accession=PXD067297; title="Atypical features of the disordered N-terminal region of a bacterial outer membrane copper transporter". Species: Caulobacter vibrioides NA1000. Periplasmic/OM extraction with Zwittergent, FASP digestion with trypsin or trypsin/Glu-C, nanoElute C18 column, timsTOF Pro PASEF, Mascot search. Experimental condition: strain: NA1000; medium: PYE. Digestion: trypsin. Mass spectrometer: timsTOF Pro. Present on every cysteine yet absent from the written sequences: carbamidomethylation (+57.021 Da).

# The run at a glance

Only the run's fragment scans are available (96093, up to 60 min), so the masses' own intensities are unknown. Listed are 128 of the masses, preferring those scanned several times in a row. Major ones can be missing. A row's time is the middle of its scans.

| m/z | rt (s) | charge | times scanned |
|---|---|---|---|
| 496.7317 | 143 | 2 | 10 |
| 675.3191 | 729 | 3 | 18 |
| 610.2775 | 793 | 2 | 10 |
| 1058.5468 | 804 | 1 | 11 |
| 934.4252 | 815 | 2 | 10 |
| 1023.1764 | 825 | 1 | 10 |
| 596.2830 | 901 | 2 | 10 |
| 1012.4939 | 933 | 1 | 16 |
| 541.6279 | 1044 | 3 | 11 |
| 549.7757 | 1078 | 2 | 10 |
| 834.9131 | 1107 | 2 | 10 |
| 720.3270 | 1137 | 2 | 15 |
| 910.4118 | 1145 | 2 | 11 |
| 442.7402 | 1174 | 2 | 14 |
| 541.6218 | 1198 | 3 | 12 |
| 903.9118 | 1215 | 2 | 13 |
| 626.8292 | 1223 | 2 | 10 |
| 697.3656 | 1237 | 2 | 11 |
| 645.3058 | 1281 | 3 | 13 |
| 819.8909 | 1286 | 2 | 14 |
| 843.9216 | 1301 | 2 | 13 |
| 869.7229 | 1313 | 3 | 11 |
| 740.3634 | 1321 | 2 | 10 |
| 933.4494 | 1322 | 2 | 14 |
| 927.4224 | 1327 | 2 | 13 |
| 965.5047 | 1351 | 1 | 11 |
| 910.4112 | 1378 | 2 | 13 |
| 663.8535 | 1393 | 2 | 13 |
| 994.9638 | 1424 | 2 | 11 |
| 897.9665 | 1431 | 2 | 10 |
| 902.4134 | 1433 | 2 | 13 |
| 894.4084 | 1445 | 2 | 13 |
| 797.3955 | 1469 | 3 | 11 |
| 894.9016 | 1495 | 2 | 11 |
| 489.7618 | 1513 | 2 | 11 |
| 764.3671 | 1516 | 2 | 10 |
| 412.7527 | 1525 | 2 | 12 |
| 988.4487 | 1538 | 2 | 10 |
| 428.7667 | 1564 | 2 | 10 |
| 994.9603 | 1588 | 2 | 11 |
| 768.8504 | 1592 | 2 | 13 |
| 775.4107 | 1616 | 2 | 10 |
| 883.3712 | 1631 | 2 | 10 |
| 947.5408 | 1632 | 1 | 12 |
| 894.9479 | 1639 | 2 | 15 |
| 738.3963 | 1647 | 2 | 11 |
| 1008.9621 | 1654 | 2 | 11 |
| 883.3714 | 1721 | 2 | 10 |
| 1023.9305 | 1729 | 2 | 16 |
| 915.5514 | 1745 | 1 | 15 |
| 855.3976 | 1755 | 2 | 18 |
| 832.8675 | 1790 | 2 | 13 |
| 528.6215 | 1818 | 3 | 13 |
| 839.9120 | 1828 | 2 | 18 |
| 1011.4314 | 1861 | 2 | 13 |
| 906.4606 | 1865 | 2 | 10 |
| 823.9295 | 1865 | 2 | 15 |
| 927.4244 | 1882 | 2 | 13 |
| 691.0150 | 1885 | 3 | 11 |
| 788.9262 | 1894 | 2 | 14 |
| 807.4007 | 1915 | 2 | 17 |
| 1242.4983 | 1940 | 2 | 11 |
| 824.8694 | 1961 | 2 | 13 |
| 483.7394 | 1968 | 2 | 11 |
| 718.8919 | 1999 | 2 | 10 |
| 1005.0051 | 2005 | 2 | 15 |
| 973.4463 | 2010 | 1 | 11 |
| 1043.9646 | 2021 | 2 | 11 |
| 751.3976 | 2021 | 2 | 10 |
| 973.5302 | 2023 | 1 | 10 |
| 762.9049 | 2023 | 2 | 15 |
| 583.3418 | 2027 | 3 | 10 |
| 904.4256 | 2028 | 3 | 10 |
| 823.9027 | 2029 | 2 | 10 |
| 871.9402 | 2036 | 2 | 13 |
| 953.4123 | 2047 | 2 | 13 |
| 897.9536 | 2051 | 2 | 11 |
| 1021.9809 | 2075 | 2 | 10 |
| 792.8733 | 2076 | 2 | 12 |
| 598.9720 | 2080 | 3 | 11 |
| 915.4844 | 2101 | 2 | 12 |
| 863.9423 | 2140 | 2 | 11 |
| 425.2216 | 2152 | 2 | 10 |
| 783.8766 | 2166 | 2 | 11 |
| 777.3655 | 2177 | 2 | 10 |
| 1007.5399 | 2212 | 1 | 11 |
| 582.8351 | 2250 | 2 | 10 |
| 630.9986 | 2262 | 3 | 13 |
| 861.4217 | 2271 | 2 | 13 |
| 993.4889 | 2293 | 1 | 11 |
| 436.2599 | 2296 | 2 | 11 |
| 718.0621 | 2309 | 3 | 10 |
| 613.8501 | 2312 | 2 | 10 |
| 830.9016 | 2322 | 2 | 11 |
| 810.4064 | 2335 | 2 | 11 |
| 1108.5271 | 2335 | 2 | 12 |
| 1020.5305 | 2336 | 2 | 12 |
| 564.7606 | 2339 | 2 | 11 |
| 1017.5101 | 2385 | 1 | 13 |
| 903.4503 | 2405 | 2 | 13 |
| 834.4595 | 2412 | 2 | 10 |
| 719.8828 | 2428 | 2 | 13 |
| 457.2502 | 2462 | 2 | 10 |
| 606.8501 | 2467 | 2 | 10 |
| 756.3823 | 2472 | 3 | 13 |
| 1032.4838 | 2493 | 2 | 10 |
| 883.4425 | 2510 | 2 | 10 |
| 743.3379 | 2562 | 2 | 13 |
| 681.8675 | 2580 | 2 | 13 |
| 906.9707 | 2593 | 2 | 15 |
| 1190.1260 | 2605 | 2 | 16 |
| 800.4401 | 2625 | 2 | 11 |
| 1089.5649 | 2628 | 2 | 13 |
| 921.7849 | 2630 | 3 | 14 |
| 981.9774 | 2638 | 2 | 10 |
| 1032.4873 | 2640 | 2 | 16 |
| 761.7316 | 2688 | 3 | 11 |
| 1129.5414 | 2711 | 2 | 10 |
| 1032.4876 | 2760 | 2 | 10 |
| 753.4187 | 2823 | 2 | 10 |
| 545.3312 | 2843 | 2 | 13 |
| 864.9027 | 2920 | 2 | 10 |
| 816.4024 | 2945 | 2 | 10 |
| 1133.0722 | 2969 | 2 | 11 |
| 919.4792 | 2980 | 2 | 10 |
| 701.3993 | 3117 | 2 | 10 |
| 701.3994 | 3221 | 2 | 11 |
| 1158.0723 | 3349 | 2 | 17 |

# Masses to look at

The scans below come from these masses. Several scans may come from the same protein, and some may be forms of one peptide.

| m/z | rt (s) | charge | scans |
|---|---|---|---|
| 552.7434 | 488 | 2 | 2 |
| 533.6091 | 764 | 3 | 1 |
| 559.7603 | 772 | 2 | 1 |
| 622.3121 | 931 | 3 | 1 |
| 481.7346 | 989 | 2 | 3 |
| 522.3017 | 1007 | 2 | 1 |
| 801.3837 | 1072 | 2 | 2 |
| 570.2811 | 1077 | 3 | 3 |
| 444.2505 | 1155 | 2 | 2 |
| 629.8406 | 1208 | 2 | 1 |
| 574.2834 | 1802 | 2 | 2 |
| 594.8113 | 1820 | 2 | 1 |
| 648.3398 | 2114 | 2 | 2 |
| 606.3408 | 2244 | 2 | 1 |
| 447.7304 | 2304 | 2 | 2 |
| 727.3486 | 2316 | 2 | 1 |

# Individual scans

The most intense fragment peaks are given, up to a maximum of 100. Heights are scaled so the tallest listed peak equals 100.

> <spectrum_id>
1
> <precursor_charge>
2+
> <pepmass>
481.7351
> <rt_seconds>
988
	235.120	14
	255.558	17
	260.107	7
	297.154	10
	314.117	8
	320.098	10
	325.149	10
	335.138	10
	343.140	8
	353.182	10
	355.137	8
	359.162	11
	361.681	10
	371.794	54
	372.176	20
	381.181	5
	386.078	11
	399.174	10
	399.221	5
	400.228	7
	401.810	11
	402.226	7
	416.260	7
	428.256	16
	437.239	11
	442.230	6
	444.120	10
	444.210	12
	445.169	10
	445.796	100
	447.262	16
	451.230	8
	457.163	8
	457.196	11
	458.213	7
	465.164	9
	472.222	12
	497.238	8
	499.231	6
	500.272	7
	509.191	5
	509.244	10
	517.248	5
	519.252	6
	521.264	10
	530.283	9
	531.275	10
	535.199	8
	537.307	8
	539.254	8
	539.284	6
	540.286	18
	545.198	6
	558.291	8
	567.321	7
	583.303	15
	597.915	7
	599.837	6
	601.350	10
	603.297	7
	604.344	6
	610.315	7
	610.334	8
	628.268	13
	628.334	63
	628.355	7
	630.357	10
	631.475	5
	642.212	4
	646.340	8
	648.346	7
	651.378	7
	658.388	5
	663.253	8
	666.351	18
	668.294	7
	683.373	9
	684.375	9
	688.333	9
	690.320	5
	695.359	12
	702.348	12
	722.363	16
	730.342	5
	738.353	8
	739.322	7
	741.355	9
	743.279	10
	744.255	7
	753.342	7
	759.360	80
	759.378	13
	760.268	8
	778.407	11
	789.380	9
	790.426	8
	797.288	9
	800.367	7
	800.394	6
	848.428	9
Fragment assignments: y3 +MQG 335.14, b4 428.26, b6 +EA 628.33, b7 +M 759.38, b8++ +Q 444.21, b3-H2O 297.15, b5-H2O 539.28, b6-H2O 610.32, b7-H2O 741.36
Hits:
* GKELEAMQG [0.90]

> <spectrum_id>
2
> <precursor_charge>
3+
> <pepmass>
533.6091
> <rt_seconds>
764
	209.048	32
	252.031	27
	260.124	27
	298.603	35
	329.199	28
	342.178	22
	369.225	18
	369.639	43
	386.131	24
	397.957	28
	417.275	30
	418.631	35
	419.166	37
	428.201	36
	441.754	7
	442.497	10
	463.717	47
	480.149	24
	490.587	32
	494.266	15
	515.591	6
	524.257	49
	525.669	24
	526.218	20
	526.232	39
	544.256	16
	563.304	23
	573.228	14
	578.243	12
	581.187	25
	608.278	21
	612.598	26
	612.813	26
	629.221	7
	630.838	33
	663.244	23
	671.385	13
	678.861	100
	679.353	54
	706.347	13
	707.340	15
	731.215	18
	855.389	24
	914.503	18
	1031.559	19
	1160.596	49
Fragment assignments: y10 1031.56, y11 +E 1160.60, y13++ +PV 678.86, b8 855.39
Hits:
* NQPVETDAAQQAAKK [0.90]

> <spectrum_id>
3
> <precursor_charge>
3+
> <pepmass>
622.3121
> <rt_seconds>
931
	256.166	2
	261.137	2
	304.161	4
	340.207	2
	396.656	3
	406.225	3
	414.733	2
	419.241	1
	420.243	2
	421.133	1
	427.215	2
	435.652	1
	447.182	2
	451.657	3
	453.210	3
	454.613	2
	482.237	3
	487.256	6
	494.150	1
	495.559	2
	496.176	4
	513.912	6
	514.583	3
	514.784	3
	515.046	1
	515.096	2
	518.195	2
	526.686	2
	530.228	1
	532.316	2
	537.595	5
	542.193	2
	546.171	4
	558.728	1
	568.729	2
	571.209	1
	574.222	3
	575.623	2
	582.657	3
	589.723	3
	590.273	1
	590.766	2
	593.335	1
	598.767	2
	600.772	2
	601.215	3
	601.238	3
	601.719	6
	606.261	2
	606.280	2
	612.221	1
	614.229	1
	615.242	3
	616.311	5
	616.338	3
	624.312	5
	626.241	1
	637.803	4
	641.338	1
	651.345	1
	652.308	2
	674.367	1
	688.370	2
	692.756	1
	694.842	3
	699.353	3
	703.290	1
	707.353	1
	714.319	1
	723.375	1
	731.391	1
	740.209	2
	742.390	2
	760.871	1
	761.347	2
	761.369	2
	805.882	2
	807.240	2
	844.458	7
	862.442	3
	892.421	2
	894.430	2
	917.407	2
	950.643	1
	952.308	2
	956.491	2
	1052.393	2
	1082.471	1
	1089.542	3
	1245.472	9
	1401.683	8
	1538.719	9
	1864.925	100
Fragment assignments: y7 844.46, y8++ +E 487.26, y13 1401.68, y14 +H 1538.72, b3 +AAL 256.17, b10 892.42, b13++ +EPL 616.31, y8-NH3 956.49, y14-H2O++ 760.87, y14-NH3++ 761.35, precursor 1864.93, y14-H2O++ isotope 761.37
Hits:
* AALAHQGGADEPLTDSRR [0.90]

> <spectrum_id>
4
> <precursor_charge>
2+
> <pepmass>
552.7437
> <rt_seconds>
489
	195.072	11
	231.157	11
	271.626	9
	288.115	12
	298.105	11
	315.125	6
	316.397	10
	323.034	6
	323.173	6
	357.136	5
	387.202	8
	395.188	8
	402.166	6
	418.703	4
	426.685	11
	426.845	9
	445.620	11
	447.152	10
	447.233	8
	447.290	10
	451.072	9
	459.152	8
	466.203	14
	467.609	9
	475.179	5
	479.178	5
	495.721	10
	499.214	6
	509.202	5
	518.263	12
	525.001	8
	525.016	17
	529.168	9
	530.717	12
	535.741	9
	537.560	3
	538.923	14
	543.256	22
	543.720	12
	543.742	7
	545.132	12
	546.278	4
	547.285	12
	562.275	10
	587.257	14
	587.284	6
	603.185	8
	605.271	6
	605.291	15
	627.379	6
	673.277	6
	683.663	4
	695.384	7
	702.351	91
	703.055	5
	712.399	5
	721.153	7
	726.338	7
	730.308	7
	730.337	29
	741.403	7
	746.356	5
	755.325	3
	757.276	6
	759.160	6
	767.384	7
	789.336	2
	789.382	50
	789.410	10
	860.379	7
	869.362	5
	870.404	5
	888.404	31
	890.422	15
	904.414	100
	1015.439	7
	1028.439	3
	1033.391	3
Fragment assignments: y5 518.26, y7 +PD 730.34, y9 +AS 888.40, b3 +SEA 288.12, y9-H2O 870.40, b4-H2O 357.14, precursor-H2O++ 543.74
Hits:
* SEASPDDQGAK [0.90]

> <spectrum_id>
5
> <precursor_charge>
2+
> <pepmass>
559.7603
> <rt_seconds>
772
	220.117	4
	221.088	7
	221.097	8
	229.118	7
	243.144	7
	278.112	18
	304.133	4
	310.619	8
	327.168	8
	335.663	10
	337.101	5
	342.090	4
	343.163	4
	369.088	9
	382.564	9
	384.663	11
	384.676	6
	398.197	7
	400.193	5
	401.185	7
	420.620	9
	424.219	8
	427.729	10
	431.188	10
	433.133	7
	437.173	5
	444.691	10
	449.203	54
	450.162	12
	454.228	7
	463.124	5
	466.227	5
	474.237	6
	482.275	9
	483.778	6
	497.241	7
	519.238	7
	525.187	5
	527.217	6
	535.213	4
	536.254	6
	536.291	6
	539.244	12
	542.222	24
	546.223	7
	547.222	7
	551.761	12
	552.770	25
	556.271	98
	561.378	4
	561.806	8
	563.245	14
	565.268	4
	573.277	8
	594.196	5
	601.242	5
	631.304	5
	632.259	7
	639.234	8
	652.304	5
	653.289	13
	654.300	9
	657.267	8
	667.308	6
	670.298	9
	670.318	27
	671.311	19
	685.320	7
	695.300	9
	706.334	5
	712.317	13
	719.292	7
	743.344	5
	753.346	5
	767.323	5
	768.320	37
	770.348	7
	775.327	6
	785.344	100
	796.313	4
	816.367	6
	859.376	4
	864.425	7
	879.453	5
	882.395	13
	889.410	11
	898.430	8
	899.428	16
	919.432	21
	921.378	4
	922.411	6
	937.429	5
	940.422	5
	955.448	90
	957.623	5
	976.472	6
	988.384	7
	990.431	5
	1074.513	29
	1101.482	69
Fragment assignments: nothing assigned
Hits: no confident match

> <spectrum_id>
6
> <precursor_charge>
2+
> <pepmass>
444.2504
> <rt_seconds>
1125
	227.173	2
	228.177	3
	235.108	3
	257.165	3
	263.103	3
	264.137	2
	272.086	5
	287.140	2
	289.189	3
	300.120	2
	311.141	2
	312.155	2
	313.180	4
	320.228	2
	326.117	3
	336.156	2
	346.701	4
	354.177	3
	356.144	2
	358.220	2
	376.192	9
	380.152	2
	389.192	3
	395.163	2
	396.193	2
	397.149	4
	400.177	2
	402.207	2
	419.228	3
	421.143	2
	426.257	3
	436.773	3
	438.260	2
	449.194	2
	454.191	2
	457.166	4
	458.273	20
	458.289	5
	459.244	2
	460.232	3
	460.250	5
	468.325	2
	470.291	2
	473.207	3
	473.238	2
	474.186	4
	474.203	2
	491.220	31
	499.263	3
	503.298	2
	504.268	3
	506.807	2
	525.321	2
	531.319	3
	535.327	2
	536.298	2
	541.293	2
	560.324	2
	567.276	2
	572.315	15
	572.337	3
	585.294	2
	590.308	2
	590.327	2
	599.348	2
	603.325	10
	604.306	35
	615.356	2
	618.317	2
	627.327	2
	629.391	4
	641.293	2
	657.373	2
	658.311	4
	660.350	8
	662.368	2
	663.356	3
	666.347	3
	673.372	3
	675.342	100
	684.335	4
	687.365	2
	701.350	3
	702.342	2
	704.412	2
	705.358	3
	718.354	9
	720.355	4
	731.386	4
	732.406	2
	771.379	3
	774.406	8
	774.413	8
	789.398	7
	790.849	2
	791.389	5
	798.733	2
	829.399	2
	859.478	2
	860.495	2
Fragment assignments: y3 +NSR 376.19, y4 +D 491.22, y5 +I 604.31, y6 +A 675.34, y7 +V 774.41, y4-H2O 473.21, y6-NH3 658.31
Hits:
* LVAIDNSR [0.99]

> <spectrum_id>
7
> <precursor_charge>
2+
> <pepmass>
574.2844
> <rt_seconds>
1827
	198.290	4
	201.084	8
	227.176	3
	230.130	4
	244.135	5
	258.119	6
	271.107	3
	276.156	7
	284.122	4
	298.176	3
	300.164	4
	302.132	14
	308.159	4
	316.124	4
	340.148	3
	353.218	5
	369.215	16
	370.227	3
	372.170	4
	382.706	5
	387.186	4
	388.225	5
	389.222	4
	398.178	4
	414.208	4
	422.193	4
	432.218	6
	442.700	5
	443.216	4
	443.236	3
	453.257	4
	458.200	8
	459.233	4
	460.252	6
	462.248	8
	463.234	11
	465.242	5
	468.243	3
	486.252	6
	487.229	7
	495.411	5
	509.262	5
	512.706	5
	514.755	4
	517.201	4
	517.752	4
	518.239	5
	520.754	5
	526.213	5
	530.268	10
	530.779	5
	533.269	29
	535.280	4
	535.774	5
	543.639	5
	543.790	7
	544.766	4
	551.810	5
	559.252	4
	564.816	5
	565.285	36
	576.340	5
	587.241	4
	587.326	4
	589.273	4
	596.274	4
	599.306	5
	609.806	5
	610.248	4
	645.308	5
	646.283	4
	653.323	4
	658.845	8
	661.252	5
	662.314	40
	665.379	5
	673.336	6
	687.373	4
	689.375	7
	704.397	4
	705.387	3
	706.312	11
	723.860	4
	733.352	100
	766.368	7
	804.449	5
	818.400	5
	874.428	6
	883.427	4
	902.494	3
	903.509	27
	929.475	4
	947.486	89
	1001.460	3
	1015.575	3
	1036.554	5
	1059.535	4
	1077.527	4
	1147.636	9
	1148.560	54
Fragment assignments: y2 +EK 276.16, y4 +AW 533.27, y5 +E 662.31, y6 +A 733.35, y8 +TL 947.49, b2 +AE 201.08, b3 +T 302.13, b5 +LA 486.25, b9 1001.46, y8-H2O 929.48, y8-H2O++ 465.24, b3-H2O 284.12, b5-H2O 468.24, precursor-H2O++ 565.29, int AEAW 458.20
Hits:
* AETLAEAWEK [0.99]

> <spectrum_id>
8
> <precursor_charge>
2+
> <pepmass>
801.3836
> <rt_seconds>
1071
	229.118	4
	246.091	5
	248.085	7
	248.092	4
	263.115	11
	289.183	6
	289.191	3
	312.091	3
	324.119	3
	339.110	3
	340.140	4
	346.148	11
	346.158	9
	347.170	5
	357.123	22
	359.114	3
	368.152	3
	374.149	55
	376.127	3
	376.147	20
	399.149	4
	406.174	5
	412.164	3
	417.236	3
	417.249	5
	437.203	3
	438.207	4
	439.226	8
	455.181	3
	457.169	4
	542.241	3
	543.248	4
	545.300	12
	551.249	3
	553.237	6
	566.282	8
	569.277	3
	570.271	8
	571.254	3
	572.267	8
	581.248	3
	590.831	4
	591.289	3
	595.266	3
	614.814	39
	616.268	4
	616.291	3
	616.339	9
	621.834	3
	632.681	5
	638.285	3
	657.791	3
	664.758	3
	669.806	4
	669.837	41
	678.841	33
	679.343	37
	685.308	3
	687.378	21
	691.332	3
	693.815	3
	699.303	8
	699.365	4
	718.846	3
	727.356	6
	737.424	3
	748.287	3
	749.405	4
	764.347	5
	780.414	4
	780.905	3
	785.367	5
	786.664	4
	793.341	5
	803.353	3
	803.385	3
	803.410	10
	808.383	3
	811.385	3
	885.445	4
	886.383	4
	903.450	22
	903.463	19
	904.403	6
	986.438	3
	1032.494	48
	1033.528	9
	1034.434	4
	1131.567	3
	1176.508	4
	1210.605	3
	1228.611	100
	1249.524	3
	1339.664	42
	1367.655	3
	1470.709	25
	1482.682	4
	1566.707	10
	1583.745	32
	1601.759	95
Fragment assignments: y3 +AAK 289.18, y4 +Q 417.25, y5 +Q 545.30, y6 +A 616.34, y7 +A 687.38, y9 +TD 903.45, y10 +E 1032.49, y11 +V 1131.57, y11++ 566.28, y12 +P 1228.61, y12++ 614.81, y13++ +Q 678.84, y14 +N 1470.71, b2 +MN 246.09, b3 +Q 374.15, b5 +PV 570.27, b6 +E 699.30, b9 +TDA 986.44, y8-NH3 785.37, y9-H2O 885.45, y12-H2O 1210.61, y13-NH3 1339.66, y13-H2O++ 669.84, y14-NH3++ 727.36, b3-NH3 357.12, b5-NH3 553.24, a3 346.16, precursor 1601.76, int VE 229.12, int NQPV 439.23, y13++ isotope 679.34
Hits:
* MNQPVETDAAQQAAK [0.99]

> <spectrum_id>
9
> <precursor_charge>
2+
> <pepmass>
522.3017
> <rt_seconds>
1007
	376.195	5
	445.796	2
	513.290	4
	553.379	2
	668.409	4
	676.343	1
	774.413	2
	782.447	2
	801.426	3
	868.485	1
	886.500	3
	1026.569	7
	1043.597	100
Fragment assignments: y3 +NSR 376.20, y7 774.41, b5 553.38, b6 +D 668.41, b7 +N 782.45, precursor-H2O++ 513.29, precursor 1043.60
Hits:
* RLVAIDNSR [0.90]

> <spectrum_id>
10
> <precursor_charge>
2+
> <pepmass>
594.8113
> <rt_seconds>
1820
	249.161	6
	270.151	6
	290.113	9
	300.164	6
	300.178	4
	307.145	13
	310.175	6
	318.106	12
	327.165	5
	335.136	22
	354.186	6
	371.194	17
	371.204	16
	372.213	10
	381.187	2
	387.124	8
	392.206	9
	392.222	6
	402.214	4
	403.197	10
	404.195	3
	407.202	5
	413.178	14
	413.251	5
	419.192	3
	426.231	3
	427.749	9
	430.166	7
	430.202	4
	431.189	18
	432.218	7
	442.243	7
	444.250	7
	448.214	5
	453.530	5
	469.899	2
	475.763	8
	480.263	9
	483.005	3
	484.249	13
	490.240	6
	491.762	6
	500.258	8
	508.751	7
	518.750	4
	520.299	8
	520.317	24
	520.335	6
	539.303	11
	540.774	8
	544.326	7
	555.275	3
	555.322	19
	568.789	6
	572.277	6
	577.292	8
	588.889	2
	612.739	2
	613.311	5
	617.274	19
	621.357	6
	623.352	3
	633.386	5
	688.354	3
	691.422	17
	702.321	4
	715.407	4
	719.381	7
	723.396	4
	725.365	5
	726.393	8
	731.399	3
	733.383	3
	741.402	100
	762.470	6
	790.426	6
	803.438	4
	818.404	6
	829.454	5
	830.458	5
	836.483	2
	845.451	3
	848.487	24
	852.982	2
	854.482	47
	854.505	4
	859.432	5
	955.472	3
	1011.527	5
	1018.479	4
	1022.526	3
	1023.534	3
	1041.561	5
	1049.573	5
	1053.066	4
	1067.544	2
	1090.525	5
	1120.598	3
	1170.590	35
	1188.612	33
Fragment assignments: y3 +HSK 371.20, y4 +A 442.24, y5 +L 555.32, y6 +W 741.40, y7 +L 854.48, y7++ 427.75, b3 +GNY 335.14, b4 +L 448.21, b7 +WLA 818.40, b8 +H 955.47, y6-H2O 723.40, y7-H2O 836.48, b3-NH3 318.11, b4-H2O 430.20, b4-NH3 431.19, b5-NH3 617.27, a3 307.15, a7 790.43, precursor 1188.61, int LWL 413.25
Hits:
* GNYLWLAHSK [0.99]

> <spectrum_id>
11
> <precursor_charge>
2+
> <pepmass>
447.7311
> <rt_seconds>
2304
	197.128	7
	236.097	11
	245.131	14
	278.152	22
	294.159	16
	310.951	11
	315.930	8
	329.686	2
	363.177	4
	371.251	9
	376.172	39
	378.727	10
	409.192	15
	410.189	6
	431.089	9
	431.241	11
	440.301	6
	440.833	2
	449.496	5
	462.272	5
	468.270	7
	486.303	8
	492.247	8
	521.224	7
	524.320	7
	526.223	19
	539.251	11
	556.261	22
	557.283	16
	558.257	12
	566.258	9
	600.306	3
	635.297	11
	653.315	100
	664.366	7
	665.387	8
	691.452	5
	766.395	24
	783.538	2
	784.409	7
Fragment assignments: y2 +MK 278.15, y3 +M 409.19, y4 +F 556.26, y5 +P 653.32, y6 +L 766.40
Hits:
* QLPFMMK [0.99]

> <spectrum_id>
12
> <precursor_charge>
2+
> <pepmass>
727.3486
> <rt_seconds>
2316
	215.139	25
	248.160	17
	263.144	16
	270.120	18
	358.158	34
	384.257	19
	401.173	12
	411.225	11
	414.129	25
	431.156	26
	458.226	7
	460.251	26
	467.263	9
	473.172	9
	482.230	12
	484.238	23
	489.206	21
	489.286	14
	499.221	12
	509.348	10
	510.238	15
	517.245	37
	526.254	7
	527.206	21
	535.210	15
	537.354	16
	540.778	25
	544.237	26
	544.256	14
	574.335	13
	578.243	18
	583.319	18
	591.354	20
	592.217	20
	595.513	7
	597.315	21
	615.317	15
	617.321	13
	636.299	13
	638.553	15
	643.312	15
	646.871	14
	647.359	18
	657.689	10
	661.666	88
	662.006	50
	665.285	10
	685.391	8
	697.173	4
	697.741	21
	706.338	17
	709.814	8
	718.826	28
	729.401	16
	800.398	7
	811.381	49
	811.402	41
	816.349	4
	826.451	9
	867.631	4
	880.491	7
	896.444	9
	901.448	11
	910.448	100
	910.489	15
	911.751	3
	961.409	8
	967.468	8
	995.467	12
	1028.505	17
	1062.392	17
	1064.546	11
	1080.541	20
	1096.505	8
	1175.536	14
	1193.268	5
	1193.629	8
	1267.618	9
Fragment assignments: y2 +TK 248.16, y3 +Y 411.23, y4 +D 526.25, y7 +GDI 811.38, y8 +V 910.45, y11 +DEI 1267.62, b3 +WDE 431.16, b4 +I 544.24, b5 +V 643.31, a5 615.32, precursor-NH3++ 718.83
Hits:
* WDEIVGDIDYTK [0.99]

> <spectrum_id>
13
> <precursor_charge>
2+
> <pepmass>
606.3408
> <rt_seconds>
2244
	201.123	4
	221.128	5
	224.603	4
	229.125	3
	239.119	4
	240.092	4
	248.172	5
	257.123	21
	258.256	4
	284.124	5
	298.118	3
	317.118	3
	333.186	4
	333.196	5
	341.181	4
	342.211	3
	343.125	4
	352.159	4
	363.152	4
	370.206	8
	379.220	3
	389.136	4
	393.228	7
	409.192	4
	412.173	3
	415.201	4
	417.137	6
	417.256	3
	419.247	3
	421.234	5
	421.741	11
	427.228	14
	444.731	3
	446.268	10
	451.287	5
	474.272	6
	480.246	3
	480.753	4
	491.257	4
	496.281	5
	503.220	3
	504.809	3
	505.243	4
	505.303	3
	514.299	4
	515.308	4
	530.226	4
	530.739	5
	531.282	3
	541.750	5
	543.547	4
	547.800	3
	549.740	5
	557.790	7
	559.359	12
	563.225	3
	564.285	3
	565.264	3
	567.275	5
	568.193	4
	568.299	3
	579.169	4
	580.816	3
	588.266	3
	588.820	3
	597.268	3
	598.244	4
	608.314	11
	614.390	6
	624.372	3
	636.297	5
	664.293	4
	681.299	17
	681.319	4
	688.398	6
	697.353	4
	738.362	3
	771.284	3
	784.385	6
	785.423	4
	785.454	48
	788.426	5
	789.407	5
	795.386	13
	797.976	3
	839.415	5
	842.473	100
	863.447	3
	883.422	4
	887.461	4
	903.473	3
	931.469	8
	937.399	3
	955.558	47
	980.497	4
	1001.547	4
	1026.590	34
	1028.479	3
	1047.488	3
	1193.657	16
Fragment assignments: y3 +TGR 333.19, y4 +L 446.27, y5 +L 559.36, y6 +E 688.40, y7 +P 785.45, y7++ 393.23, y8 +G 842.47, y8++ 421.74, y9 +L 955.56, y10 +A 1026.59, b3 +NAA 257.12, b4 +L 370.21, b5 +G 427.23, b7-NH3 636.30, a4 342.21, int GPE 284.12
Hits:
* NAALGPELLTGR [0.99]

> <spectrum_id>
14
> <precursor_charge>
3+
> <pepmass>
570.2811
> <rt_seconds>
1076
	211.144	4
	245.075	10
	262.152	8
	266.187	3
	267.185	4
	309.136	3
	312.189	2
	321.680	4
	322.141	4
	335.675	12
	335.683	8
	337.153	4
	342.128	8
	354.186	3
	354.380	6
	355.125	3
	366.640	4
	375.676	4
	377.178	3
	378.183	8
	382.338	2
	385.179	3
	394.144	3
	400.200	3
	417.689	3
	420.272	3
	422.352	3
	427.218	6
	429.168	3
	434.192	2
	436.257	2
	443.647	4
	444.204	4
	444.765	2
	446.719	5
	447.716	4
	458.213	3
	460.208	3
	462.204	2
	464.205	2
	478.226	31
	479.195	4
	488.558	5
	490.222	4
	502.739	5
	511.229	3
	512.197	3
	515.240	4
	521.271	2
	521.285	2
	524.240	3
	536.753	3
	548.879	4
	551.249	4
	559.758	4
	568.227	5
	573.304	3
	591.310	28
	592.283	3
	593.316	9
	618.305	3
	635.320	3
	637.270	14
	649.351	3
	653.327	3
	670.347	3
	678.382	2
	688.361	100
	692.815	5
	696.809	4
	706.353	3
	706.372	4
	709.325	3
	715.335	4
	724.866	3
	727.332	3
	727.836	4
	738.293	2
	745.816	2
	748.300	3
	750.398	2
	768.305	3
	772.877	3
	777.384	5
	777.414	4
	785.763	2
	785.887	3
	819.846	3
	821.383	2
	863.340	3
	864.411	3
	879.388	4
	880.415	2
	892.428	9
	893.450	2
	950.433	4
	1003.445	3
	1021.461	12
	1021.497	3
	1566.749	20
Fragment assignments: y2 +SR 262.15, y3 +D 377.18, y4 +T 478.23, y5 +L 591.31, y6 +P 688.36, y14++ 727.33, y15 +L 1566.75, b7 649.35, b8 +G 706.37, b9 +A 777.41, b10 +D 892.43, b10++ 446.72, b11 +E 1021.46, b11++ 511.23, b12++ +P 559.76, y4-H2O 460.21, y5-H2O 573.30, y6-H2O 670.35, y6-H2O++ 335.68, y7-H2O++ 400.20, y8-NH3++ 458.21, b11-H2O 1003.45, b12-NH3++ 551.25, b15-H2O++ 715.34, int PL 211.14, int DE 245.08, int DEP 342.13, int PLTD 427.22, y14++ isotope 727.84
Hits:
* AALAHQGGADEPLTDSR [0.99]

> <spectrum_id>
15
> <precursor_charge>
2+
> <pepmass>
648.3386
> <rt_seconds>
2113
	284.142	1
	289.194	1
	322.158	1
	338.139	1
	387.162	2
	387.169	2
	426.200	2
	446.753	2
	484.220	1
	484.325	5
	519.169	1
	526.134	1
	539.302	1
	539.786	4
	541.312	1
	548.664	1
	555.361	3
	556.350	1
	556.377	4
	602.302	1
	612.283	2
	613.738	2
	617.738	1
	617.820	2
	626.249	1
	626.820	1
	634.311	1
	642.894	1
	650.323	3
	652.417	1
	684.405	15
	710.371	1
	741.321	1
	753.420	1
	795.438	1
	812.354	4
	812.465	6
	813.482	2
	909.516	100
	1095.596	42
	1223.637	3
Fragment assignments: y4 484.33, y5 +A 555.36, y6 +E 684.41, y7 +Q 812.47, y8 +P 909.52, y9 +W 1095.60, b3 +AEW 387.17, b4 +P 484.22, b5 +Q 612.28, b6 +E 741.32, b7 +A 812.35, y7-NH3 795.44, y8-NH3++ 446.75, y9-H2O++ 539.30, y9-NH3++ 539.79, int WP 284.14, int PQEA 426.20
Hits:
* AEWPQEAPVLR [0.99]

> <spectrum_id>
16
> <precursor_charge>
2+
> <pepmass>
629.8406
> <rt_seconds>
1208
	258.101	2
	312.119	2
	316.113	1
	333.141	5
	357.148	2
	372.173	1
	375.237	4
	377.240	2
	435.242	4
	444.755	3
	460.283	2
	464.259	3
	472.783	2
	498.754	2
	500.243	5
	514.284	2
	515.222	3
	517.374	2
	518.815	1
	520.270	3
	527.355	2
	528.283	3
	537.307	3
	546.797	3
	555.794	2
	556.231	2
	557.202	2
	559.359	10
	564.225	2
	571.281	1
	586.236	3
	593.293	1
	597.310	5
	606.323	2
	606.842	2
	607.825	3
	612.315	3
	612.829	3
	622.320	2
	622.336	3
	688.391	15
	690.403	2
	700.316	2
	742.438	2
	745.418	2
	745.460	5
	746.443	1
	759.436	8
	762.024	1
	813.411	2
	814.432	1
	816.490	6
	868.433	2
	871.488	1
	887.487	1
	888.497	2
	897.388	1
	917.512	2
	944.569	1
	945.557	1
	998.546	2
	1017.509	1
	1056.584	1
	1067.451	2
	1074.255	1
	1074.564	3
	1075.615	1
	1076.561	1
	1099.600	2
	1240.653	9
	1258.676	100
Fragment assignments: y3 +LSR 375.24, y5 +AI 559.36, y6 +E 688.39, y7 +A 759.44, y8 +Q 887.49, b5 500.24, b6 +A 571.28, b7 +E 700.32, y8-H2O++ 435.24, y10-H2O++ 528.28, precursor 1258.68
Hits:
* GKDAQAEAILSR [0.90]

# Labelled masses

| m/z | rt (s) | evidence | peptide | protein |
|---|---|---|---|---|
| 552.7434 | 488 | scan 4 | SEASPDDQGAK | yciB |
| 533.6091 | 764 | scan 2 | NQPVETDAAQQAAKK | Uncharacterized protein (A0A0H3CCG4) |
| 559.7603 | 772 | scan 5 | unlabelled | - |
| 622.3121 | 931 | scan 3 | AALAHQGGADEPLTDSRR | Fumarylacetoacetate (FAA) hydrolase family protein (A0A0H3C821) |
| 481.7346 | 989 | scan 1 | GKELEAMQG | Glucose/fructose transport protein (A0A0H3C6H3) |
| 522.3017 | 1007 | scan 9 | RLVAIDNSR | Fumarylacetoacetate (FAA) hydrolase family protein (A0A0H3C821) |
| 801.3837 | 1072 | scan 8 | MNQPVETDAAQQAAK | Uncharacterized protein (A0A0H3CCG4) |
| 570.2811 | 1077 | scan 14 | AALAHQGGADEPLTDSR | Fumarylacetoacetate (FAA) hydrolase family protein (A0A0H3C821) |
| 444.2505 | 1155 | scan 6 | LVAIDNSR | Fumarylacetoacetate (FAA) hydrolase family protein (A0A0H3C821) |
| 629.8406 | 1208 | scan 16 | GKDAQAEAILSR | Glucose/fructose transport protein (A0A0H3C6H3) |
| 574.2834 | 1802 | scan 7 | AETLAEAWEK | Acyl-CoA hydrolase (A0A0H3C666) |
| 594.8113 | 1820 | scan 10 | GNYLWLAHSK | Fumarylacetoacetate (FAA) hydrolase family protein (A0A0H3C821) |
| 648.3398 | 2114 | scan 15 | AEWPQEAPVLR | Acyl-CoA hydrolase (A0A0H3C666) |
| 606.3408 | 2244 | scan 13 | NAALGPELLTGR | Fumarylacetoacetate (FAA) hydrolase family protein (A0A0H3C821) |
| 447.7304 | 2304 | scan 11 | QLPFMMK | yciB |
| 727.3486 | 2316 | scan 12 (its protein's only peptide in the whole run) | WDEIVGDIDYTK | Phosphoglycerate mutase (A0A0H3CAZ1) (rests on one peptide) |

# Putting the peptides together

- Scans 1 and 16: 2 peptides of Glucose/fructose transport protein (CCNA_00857, A0A0H3C6H3). These scans cover residues 224-235 and 470-478 of its 478 residues.
- Scans 2 and 8: 2 peptides of Uncharacterized protein (CCNA_03515, A0A0H3CCG4). These scans cover residues 1-16 of its 53 residues.
- Scans 3, 6, 9, 10, 13 and 14: 6 peptides of Fumarylacetoacetate (FAA) hydrolase family protein (CCNA_01486, A0A0H3C821). These scans cover residues 16-24, 107-124, 208-217 and 220-231 of its 336 residues.
- Scans 4 and 11: 2 peptides of Inner membrane-spanning protein YciB (yciB, A0A0H3CE37). These scans cover residues 2-12 and 182-188 of its 206 residues.
- Scans 7 and 15: 2 peptides of Acyl-CoA hydrolase (CCNA_00190, A0A0H3C666). These scans cover residues 12-32 of its 144 residues.